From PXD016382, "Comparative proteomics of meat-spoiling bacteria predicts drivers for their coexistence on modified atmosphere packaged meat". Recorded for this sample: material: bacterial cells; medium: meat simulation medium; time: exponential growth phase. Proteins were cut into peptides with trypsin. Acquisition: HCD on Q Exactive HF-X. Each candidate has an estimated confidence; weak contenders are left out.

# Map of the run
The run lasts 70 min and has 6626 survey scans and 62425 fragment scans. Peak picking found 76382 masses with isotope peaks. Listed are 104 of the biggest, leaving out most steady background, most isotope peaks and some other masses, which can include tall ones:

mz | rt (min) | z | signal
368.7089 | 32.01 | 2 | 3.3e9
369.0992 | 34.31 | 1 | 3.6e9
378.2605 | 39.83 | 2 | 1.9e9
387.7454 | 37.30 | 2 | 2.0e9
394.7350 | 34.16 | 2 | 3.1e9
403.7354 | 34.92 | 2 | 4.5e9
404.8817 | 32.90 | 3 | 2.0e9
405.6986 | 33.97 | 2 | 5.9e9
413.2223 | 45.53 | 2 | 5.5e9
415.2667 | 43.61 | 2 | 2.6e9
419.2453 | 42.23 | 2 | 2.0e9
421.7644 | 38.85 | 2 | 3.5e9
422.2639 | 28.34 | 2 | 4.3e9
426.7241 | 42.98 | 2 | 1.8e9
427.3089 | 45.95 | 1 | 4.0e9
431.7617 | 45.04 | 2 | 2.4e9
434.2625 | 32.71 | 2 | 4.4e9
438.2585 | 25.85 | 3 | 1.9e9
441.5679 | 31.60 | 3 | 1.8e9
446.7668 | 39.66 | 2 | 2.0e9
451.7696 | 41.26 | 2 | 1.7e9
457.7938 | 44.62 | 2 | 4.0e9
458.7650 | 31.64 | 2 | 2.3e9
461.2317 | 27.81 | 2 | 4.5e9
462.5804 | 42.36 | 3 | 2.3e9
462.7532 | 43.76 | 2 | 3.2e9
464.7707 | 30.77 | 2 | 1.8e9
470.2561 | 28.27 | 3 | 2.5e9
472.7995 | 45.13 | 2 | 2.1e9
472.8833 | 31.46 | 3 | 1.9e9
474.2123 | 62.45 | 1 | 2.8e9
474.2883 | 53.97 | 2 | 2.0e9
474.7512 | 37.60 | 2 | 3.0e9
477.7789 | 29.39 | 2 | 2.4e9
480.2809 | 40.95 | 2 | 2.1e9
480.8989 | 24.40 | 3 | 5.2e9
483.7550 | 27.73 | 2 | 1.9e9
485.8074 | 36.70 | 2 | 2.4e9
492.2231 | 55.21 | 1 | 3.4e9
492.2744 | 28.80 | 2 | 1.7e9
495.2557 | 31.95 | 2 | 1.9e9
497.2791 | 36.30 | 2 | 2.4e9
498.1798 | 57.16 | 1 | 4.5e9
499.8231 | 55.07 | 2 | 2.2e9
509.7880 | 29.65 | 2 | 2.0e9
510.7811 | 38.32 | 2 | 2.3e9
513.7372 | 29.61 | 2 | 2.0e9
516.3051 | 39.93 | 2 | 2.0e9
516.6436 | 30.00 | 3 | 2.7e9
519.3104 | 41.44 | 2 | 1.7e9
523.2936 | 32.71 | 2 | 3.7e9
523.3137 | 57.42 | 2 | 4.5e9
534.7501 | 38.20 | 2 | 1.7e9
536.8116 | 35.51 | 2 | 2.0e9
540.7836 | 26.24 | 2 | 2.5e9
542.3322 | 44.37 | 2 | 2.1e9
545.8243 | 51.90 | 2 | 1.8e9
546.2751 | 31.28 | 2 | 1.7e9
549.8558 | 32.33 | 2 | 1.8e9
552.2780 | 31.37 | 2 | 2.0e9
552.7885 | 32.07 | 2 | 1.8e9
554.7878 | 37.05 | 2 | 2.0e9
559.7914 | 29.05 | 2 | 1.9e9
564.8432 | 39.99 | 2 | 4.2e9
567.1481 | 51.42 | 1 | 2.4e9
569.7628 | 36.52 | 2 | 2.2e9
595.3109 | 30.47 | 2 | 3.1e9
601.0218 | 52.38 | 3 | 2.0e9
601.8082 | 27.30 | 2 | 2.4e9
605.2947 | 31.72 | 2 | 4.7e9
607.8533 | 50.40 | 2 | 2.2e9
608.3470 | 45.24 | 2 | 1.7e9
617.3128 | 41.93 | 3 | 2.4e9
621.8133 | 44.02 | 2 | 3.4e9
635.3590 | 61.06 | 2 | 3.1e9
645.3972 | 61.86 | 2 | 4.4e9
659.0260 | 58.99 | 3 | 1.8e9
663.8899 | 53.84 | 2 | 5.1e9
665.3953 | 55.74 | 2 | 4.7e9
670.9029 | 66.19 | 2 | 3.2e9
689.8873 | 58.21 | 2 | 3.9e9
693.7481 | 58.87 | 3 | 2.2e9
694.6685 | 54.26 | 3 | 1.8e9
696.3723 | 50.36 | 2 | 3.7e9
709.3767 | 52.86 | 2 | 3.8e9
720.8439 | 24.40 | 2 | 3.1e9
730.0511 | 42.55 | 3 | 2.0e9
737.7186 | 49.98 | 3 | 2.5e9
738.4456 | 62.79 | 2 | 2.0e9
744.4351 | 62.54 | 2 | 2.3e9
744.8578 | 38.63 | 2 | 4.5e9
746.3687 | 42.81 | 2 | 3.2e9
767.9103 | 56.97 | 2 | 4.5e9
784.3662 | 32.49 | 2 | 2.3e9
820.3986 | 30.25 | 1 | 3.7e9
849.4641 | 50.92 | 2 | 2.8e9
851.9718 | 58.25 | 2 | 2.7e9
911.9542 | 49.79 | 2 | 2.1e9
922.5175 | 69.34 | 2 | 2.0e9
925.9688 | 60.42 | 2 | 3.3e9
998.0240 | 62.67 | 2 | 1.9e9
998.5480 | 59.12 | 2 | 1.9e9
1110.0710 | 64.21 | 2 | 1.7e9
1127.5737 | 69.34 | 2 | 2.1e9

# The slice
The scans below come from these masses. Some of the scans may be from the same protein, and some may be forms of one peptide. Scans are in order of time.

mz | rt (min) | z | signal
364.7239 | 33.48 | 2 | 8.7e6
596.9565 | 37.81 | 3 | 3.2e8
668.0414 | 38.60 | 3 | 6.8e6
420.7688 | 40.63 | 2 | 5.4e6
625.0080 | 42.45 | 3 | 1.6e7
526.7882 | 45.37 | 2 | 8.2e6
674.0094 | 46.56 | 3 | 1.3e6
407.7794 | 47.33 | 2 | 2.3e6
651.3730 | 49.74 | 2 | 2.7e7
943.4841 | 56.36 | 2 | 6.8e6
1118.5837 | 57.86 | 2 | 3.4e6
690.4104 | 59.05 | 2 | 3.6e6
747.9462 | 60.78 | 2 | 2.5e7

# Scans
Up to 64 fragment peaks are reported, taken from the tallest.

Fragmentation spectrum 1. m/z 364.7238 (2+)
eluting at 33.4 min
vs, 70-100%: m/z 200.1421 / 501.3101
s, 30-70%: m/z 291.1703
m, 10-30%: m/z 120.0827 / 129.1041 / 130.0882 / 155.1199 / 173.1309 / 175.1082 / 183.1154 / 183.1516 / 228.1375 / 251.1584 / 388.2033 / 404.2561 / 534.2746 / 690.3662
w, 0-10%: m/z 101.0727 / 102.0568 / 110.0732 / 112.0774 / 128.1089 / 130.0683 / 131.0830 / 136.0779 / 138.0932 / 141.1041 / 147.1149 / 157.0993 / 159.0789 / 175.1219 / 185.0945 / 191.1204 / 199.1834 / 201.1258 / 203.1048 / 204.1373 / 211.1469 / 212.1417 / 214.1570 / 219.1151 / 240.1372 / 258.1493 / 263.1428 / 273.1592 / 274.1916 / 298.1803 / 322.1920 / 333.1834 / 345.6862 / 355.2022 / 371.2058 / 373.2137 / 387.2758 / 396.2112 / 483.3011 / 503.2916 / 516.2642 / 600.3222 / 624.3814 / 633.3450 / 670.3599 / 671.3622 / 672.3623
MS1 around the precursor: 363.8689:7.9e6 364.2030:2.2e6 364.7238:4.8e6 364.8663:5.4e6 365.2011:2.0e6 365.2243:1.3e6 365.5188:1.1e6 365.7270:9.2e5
Rank 1: NLPLSGK
Est. probability: 99%
Fragment ions:
200.1421: a2
501.3101: y5
291.1703: y3
130.0882: y1-NH3
173.1309: int(LS-CO)
183.1154: int(LS-H2O)
129.1041: y1-H2O
251.1584: y5^2
404.2561: y4
228.1375: b2
183.1516: int(LP-CO)
201.1258: int(LS)
147.1149: y1
211.1469: int(LP)
204.1373: y2
298.1803: int(PLS)
483.3011: y5-H2O
240.1372: int(LSG-H2O)
355.2022: int(PLSG)
273.1592: y3-H2O
258.1493: int(LSG)

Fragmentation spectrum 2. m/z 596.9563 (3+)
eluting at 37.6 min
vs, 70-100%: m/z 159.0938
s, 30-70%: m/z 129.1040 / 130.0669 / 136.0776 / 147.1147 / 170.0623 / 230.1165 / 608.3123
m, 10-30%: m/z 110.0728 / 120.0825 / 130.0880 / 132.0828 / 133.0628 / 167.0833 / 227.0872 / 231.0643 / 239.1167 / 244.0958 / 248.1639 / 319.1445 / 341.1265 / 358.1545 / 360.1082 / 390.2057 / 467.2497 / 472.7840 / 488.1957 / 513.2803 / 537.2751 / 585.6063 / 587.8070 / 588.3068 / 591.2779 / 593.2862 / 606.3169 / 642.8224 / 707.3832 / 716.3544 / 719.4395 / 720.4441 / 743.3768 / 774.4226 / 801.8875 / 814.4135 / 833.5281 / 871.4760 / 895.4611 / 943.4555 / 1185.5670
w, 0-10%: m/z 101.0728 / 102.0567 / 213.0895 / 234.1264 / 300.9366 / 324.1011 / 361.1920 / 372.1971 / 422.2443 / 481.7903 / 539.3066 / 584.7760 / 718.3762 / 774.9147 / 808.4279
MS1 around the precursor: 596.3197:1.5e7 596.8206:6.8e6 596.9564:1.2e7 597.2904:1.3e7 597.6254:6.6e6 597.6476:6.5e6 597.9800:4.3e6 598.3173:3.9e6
Rank 1: WGNFVNQEAHGEATTK
Est. probability: 99%
Fragment ions:
159.0938: Imm-W
129.1040: y1-H2O
147.1147: y1
593.2862: y11^2
120.0825: Imm-F
642.8224: y12^2
130.0880: y1-NH3
743.3768: y7
606.3169: y6
801.8875: y15^2
591.2779: prec-NH3^3
716.3544: y13^2
319.1445: int(GNF)
1185.5670: y11
814.4135: y8
110.0728: Imm-H
943.4555: y9
341.1265: b3-NH3
588.3068: y6-H2O
488.1957: b4-NH3
358.1545: b3
248.1639: y2
102.0567: Imm-E
361.1920: int(NFV)
101.0728: Imm-Q
372.1971: y7^2
584.7760: y11-NH3^2

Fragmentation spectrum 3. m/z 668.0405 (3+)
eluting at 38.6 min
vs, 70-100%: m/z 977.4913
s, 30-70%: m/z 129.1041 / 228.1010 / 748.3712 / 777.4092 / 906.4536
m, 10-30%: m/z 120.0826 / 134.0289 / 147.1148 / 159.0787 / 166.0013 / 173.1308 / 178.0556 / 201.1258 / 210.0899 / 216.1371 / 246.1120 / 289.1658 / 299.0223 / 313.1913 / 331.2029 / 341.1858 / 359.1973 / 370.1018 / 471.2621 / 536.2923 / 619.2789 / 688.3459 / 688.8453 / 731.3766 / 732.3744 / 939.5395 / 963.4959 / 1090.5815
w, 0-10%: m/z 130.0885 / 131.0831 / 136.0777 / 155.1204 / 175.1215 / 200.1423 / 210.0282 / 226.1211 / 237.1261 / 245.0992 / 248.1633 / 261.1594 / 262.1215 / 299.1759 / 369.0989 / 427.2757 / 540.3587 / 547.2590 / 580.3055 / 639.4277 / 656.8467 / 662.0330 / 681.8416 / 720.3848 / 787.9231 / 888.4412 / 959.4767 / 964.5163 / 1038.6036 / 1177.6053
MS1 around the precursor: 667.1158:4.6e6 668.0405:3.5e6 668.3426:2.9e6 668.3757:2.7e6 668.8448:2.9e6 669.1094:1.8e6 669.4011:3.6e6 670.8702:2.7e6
Rank 1: KANLIVANDVSKPDAGFNK isolated at M+1
Est. probability: 99%
Fragment ions:
129.1041: y1-H2O
748.3712: y7
120.0826: Imm-F
341.1858: int(KPD)
147.1148: y1
939.5395: b9
536.2923: y5
313.1913: int(SKP)
963.4959: y9
731.3766: y14^2
1177.6053: y11
639.4277: b6
540.3587: b5
662.0330: prec-NH3^3
261.1594: y2
787.9231: y15^2
299.1759: int(ANL)
580.3055: y11-H2O^2
1038.6036: b10
200.1423: b2
681.8416: y13^2
130.0885: y1-NH3
131.0831: y2^2
427.2757: b4

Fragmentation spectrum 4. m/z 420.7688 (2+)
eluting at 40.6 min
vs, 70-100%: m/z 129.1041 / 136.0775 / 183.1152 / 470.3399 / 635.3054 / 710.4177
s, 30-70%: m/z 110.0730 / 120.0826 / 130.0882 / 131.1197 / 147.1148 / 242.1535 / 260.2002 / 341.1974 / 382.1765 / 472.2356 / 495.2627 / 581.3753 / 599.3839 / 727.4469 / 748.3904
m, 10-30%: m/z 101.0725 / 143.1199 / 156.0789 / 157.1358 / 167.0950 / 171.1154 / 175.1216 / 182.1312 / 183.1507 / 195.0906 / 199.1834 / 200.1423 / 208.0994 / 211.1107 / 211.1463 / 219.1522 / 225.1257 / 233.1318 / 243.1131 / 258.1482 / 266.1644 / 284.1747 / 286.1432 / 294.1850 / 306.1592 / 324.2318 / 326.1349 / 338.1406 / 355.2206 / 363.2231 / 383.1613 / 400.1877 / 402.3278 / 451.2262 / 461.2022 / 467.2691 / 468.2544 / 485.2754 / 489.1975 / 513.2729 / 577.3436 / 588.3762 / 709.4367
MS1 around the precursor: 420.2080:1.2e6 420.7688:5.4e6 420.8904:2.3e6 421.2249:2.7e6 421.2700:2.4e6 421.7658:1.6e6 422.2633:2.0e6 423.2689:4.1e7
Rank 1: LQEPLLK
Est. probability: 99%
Fragment ions:
470.3399: y4
129.1041: y1-H2O
710.4177: y6-NH3
147.1148: y1
581.3753: y5-H2O
599.3839: y5
242.1535: b2
260.2002: y2
727.4469: y6
130.0882: y1-NH3
225.1257: b2-NH3
468.2544: b4
451.2262: b4-NH3
355.2206: y6-H2O^2
709.4367: y6-H2O
324.2318: int(PLL)
101.0725: Imm-Q
Another precursor seems to contribute: QVDGIIYMGHK, charge 3, m/z 420.89; its peaks: y2 284.1747, y3 341.1974, b4 400.1877, b5 513.2729, y5 635.3054, y6 748.3904

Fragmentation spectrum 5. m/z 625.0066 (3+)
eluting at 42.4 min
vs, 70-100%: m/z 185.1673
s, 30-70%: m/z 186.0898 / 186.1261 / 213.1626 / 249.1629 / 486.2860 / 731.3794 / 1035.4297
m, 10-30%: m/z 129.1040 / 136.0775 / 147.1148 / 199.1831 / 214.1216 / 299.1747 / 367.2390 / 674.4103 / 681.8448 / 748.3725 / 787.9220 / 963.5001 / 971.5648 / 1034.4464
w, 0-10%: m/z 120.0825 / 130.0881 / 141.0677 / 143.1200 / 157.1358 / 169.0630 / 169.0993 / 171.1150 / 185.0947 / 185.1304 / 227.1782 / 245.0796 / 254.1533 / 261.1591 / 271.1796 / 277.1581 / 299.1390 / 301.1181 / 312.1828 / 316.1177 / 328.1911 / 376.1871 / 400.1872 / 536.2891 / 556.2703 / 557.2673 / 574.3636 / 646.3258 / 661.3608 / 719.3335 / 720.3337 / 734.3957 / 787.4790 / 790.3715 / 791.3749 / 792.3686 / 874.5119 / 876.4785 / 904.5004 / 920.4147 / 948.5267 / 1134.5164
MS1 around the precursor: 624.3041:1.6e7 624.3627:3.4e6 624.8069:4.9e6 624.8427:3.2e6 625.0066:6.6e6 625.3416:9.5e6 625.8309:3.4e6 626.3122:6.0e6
Rank 1: ANLIVANDVSKPDAGFNK
Est. probability: 99%
Fragment ions:
186.0898: b2
731.3794: y14^2
299.1747: b3
681.8448: y13^2
748.3725: y7
147.1148: y1
129.1040: y1-H2O
787.9220: y15^2
963.5001: y9
169.0630: b2-NH3
261.1591: y2
536.2891: y5
400.1872: int(VAND)
646.3258: y12^2
130.0881: y1-NH3
301.1181: int(AND)
271.1796: a3
120.0825: Imm-F
Another precursor seems to contribute: YLPSNVVQTVK, charge 2, m/z 624.36; its peaks: b2 277.1581, y5 574.3636, y7 787.4790, y8 874.5119, y9 971.5648

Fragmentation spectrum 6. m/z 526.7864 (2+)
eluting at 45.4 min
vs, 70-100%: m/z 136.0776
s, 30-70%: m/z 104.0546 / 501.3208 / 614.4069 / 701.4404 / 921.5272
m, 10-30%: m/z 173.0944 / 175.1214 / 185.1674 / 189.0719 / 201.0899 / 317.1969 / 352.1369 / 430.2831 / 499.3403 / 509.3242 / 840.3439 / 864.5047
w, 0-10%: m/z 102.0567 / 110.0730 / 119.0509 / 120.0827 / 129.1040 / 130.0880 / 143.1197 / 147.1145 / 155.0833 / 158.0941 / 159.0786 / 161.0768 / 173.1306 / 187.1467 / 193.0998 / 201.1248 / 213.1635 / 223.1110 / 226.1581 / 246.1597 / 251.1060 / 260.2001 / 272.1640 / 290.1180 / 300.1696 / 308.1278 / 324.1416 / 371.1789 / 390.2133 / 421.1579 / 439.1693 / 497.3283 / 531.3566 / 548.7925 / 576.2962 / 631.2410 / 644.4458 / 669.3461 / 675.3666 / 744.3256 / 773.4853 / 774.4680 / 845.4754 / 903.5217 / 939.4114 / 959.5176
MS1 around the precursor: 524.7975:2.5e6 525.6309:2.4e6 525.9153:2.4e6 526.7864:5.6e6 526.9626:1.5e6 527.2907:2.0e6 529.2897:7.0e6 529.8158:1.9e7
Rank 1: MGYSLAIAAR
Est. probability: 99%
Fragment ions:
136.0776: Imm-Y
701.4404: y7
501.3208: y5
921.5272: y9
614.4069: y6
104.0546: Imm-M
430.2831: y4
189.0719: b2
864.5047: y8
317.1969: y3
175.1214: y1
352.1369: b3
161.0768: a2
251.1060: int(YS)
421.1579: b4-H2O
223.1110: int(YS-CO)
272.1640: int(SLA)
308.1278: int(GYS)
290.1180: int(GYS-H2O)
300.1696: y3-NH3
903.5217: y9-H2O
246.1597: y2
439.1693: b4
158.0941: y1-NH3
173.1306: int(SL-CO)
324.1416: a3
201.1248: int(SL)

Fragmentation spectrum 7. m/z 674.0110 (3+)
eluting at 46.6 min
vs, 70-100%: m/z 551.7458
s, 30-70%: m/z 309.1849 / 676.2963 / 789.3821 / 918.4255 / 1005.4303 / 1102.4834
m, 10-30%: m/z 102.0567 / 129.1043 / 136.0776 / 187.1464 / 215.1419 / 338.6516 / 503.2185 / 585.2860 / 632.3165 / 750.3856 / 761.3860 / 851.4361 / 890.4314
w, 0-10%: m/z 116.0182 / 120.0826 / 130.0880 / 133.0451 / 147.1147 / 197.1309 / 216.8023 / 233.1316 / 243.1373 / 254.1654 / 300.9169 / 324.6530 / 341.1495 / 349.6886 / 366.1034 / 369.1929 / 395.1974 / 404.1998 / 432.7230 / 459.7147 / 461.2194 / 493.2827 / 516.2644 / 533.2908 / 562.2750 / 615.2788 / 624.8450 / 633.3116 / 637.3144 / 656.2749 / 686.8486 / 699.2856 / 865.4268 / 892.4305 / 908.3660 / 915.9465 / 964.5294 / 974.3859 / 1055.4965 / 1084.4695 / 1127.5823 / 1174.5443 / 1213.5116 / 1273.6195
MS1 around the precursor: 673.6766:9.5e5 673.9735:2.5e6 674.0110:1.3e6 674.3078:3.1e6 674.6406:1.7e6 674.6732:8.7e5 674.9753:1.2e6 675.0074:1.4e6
Rank 1: KYPENPYYLTGAEFAQK isolated at M+1
Est. probability: 90%
Fragment ions:
102.0567: Imm-E
136.0776: Imm-Y
750.3856: y7
129.1043: y1-H2O
851.4361: y8
632.3165: b5
892.4305: b7
147.1147: y1
120.0826: Imm-F
1055.4965: b8
964.5294: y9
615.2788: b5-NH3
130.0880: y1-NH3
637.3144: y11-NH3^2
493.2827: y4
1273.6195: y11-NH3
1127.5823: y10

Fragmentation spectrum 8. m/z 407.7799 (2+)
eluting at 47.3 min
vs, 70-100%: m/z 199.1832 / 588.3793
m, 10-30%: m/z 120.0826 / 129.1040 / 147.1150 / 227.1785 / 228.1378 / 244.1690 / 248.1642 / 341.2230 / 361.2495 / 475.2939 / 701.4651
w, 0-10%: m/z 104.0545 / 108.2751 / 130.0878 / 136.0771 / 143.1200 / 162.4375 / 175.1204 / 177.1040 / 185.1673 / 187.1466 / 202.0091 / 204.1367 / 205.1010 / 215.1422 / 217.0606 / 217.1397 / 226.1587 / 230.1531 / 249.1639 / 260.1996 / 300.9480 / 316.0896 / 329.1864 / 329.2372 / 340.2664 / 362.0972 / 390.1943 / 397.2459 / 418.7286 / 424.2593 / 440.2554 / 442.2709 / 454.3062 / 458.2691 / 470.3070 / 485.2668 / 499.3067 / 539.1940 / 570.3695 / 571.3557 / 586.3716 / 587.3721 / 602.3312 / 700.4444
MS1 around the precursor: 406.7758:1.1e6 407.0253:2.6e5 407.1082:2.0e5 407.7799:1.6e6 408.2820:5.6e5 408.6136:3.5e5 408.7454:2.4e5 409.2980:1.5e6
Rank 1: LILNLTK
Est. probability: 98%
Fragment ions:
199.1832: a2
588.3793: y5
227.1785: b2
701.4651: y6
248.1642: y2
228.1378: int(LN)
361.2495: y3
341.2230: int(ILN)
475.2939: y4
147.1150: y1
129.1040: y1-H2O
130.0878: y1-NH3
442.2709: int(LNLT)
329.1864: int(NLT)
570.3695: y5-H2O
187.1466: int(LT-CO)
571.3557: y5-NH3
458.2691: y4-NH3
215.1422: int(LT)
340.2664: b3
230.1531: y2-H2O
454.3062: b4

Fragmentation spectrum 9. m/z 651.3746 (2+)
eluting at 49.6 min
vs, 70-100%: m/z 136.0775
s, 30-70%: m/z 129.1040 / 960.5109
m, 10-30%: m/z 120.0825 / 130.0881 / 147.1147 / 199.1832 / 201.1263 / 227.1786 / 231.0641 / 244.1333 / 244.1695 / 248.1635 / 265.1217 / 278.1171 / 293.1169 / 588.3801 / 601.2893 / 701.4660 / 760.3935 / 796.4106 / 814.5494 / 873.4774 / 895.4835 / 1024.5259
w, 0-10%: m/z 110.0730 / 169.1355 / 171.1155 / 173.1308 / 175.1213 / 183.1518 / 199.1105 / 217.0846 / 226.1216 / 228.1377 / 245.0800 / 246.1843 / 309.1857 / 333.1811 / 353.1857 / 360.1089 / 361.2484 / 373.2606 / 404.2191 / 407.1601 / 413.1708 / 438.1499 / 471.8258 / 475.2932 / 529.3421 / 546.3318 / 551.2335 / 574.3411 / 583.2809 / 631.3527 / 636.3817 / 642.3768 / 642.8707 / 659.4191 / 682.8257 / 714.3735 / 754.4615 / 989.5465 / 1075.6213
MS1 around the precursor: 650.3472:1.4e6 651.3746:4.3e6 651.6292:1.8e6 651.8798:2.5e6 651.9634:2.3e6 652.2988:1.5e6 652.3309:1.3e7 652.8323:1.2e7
Relative to scan 8, this peptide measures about 487.19 Da heavier. Recurring here: scan 8's y1, y2, y3, y4, y5 and y6. Moved by the same mass: that scan's b2 to 714.3735 (b6 here).
Rank 1: DEDKLILNLTK
Est. probability: 90%
Fragment ions:
129.1040: y1-H2O
147.1147: y1
701.4660: y6
814.5494: y7
248.1635: y2
588.3801: y5
130.0881: y1-NH3
601.2893: b5
245.0800: b2
217.0846: a2
475.2932: y4
529.3421: y9^2
714.3735: b6
642.8707: prec-NH3^2
361.2484: y3
583.2809: b5-H2O
642.3768: prec-H2O^2
471.8258: y8^2
360.1089: b3

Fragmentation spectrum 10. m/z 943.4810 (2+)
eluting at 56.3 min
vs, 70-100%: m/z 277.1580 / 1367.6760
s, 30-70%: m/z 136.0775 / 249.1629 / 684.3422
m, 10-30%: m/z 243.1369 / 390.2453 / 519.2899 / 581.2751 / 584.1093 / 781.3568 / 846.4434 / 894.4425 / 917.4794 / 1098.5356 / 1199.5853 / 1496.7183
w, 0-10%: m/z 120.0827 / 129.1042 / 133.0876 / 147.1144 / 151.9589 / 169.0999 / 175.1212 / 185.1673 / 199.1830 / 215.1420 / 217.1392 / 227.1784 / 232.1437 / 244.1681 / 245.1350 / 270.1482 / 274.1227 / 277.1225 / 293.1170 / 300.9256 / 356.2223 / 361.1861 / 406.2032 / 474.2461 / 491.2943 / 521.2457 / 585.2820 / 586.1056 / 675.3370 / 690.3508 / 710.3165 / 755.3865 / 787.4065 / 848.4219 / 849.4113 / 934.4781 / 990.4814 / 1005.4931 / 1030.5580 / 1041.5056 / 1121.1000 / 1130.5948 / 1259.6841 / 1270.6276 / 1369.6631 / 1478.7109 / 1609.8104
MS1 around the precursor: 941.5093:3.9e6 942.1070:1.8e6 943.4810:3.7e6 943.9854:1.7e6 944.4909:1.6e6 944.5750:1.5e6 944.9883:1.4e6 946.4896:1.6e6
Rank 1: YIIEPATGFLAEGYEGR
Est. probability: 99%
Fragment ions:
1367.6760: y13
277.1580: b2
249.1629: a2
684.3422: y13^2
136.0775: Imm-Y
390.2453: b3
1098.5356: y10
243.1369: int(IE)
1199.5853: y11
781.3568: y7
581.2751: y5
1496.7183: y14
894.4425: y8
519.2899: b4
710.3165: y6
1609.8104: y15
232.1437: y2
1041.5056: y9
215.1420: int(IE-CO)
120.0827: Imm-F
675.3370: y13-H2O^2
175.1212: y1
1270.6276: y12
169.0999: int(PA)
491.2943: a4
270.1482: int(PAT)
361.1861: y3
227.1784: int(II)
293.1170: int(YE)
356.2223: int(IIE)
1478.7109: y14-H2O
199.1830: int(II-CO)
934.4781: prec-H2O^2

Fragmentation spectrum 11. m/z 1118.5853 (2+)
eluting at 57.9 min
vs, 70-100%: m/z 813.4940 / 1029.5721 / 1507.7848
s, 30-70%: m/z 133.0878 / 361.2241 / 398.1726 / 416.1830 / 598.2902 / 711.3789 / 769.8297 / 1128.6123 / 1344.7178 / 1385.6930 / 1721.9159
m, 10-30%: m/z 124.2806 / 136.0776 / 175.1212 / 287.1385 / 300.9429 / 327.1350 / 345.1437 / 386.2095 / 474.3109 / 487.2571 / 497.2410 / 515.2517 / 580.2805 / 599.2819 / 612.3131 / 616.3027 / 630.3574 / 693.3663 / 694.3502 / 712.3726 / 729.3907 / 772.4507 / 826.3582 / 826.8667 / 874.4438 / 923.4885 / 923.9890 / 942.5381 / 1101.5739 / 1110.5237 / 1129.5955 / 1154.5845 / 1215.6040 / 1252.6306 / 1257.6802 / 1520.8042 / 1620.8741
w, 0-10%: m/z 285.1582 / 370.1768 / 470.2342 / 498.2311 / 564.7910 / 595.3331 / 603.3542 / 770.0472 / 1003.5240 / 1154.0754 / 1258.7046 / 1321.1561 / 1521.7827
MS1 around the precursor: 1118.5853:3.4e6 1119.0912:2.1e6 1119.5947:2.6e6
Rank 1: ETNAVTIYSEVSEPIEISVR
Est. probability: 99%
Fragment ions:
1507.7848: y13
813.4940: y7
1029.5721: y9
1344.7178: y12
1721.9159: y15
416.1830: b4
398.1726: b4-H2O
711.3789: b7-H2O
598.2902: b6-H2O
361.2241: y3
515.2517: b5
942.5381: y8
136.0776: Imm-Y
1257.6802: y11
327.1350: b3-H2O
1620.8741: y14
175.1212: y1
474.3109: y4
616.3027: b6
497.2410: b5-H2O
345.1437: b3
874.4438: b8-H2O
386.2095: int(TNAV)
487.2571: a5
729.3907: b7
287.1385: int(TNA)
603.3542: y5
498.2311: b5-NH3
285.1582: int(NAV)

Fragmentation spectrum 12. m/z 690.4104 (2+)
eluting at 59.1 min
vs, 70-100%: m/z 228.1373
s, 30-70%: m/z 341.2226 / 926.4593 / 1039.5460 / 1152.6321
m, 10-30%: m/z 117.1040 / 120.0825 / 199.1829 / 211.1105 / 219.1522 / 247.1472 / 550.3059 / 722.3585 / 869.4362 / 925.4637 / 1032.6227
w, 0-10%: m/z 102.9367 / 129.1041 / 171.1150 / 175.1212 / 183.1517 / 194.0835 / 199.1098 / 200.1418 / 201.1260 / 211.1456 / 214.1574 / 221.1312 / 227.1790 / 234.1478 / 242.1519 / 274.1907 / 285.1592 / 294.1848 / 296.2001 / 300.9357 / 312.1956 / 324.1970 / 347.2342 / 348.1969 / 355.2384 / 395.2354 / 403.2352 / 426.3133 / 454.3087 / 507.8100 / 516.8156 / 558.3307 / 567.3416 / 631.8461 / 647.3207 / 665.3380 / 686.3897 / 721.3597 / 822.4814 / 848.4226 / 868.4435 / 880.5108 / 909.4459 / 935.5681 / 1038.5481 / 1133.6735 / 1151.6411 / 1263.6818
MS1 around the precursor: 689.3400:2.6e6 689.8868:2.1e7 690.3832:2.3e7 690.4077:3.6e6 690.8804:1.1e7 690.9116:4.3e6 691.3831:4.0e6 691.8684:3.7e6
Rank 1: FVTPLTFQVLSK
Est. probability: 99%
Fragment ions:
219.1522: a2
247.1472: b2
1032.6227: y9
120.0825: Imm-F
822.4814: y7
516.8156: y9^2
1133.6735: y10
348.1969: b3
567.3416: y10^2
935.5681: y8
234.1478: y2
558.3307: b5
507.8100: y9-H2O^2
129.1041: y1-H2O
347.2342: y3
403.2352: y7-NH3^2
Another precursor seems to contribute: VQLIGFGNFEVR, charge 2, m/z 689.89; its peaks: y1 175.1212, b2 228.1373, y2 274.1907, b3 341.2226, b4 454.3087, y4 550.3059, y7 868.4435, y8 925.4637, y9 1038.5481, y10 1151.6411

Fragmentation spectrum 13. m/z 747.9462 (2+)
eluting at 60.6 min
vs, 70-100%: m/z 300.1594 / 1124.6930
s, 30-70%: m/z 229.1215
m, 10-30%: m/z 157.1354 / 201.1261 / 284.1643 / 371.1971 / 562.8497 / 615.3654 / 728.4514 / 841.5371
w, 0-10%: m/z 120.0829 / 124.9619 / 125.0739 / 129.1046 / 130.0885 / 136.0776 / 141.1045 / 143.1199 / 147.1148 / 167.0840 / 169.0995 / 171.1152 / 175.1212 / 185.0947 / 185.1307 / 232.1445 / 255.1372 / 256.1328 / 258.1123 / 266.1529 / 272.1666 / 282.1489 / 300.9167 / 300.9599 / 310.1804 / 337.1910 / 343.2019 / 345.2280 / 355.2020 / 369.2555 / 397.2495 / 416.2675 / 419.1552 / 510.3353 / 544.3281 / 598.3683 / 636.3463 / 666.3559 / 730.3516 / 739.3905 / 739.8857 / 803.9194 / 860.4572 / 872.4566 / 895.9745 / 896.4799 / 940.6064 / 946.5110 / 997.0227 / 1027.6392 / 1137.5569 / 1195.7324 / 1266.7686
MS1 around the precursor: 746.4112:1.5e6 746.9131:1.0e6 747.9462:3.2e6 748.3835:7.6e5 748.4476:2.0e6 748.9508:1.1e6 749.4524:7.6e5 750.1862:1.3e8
Rank 1: DIAAPSVIIAQAIGR
Est. probability: 98%
Fragment ions:
1124.6930: y11
300.1594: b3
229.1215: b2
201.1261: a2
841.5371: y8
728.4514: y7
615.3654: y6
562.8497: y11^2
371.1971: b4
284.1643: int(PSV)
157.1354: int(IA-CO)
1027.6392: y10
143.1199: int(IG-CO)
544.3281: y5
266.1529: int(PSV-H2O)
232.1445: y2
397.2495: int(PSVI)
185.0947: int(PS)
940.6064: y9
1266.7686: y13
1195.7324: y12
416.2675: y4
185.1307: int(IA)
598.3683: y12^2
175.1212: y1
345.2280: y3
171.1152: int(IG)
343.2019: a4
167.0840: int(PS-H2O)
510.3353: int(PSVII)
636.3463: b7-H2O
256.1328: int(APS)
141.1045: int(AP-CO)
355.2020: int(APSV)
272.1666: a3
169.0995: int(AP)
282.1489: b3-H2O

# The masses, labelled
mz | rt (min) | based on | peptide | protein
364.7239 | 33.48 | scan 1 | NLPLSGK | coaBC
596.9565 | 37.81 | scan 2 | WGNFVNQEAHGEATTK | lgt
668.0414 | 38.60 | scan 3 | KANLIVANDVSKPDAGFNK isolated at M+1 | coaBC
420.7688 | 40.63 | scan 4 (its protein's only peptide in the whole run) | LQEPLLK | Permease IIC component (A0AAW9JXY0) (rests on one peptide)
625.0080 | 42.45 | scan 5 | ANLIVANDVSKPDAGFNK | coaBC
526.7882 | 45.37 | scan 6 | MGYSLAIAAR | coaBC
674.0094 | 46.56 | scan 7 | KYPENPYYLTGAEFAQK isolated at M+1 | lgt
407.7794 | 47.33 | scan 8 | LILNLTK | coaBC
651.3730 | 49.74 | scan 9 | DEDKLILNLTK | coaBC
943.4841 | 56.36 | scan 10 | YIIEPATGFLAEGYEGR | coaBC
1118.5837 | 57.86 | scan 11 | ETNAVTIYSEVSEPIEISVR | coaBC
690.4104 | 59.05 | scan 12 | FVTPLTFQVLSK | coaBC
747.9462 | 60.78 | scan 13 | DIAAPSVIIAQAIGR | lgt

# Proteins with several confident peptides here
- Scans 1, 3, 5, 6, 8, 9, 10, 11 and 12: 9 peptides of Coenzyme A biosynthesis bifunctional protein CoaBC (coaBC, A0AAW9JXM5). These scans cover residues 45-56, 146-162, 185-191, 218-227, 295-305 and 344-382 of its 400 residues.
- Scans 2, 7 and 13: 3 peptides of Phosphatidylglycerol--prolipoprotein diacylglyceryl transferase (lgt, A0AAW9JT89). These scans cover residues 123-153 and 262-278 of its 279 residues.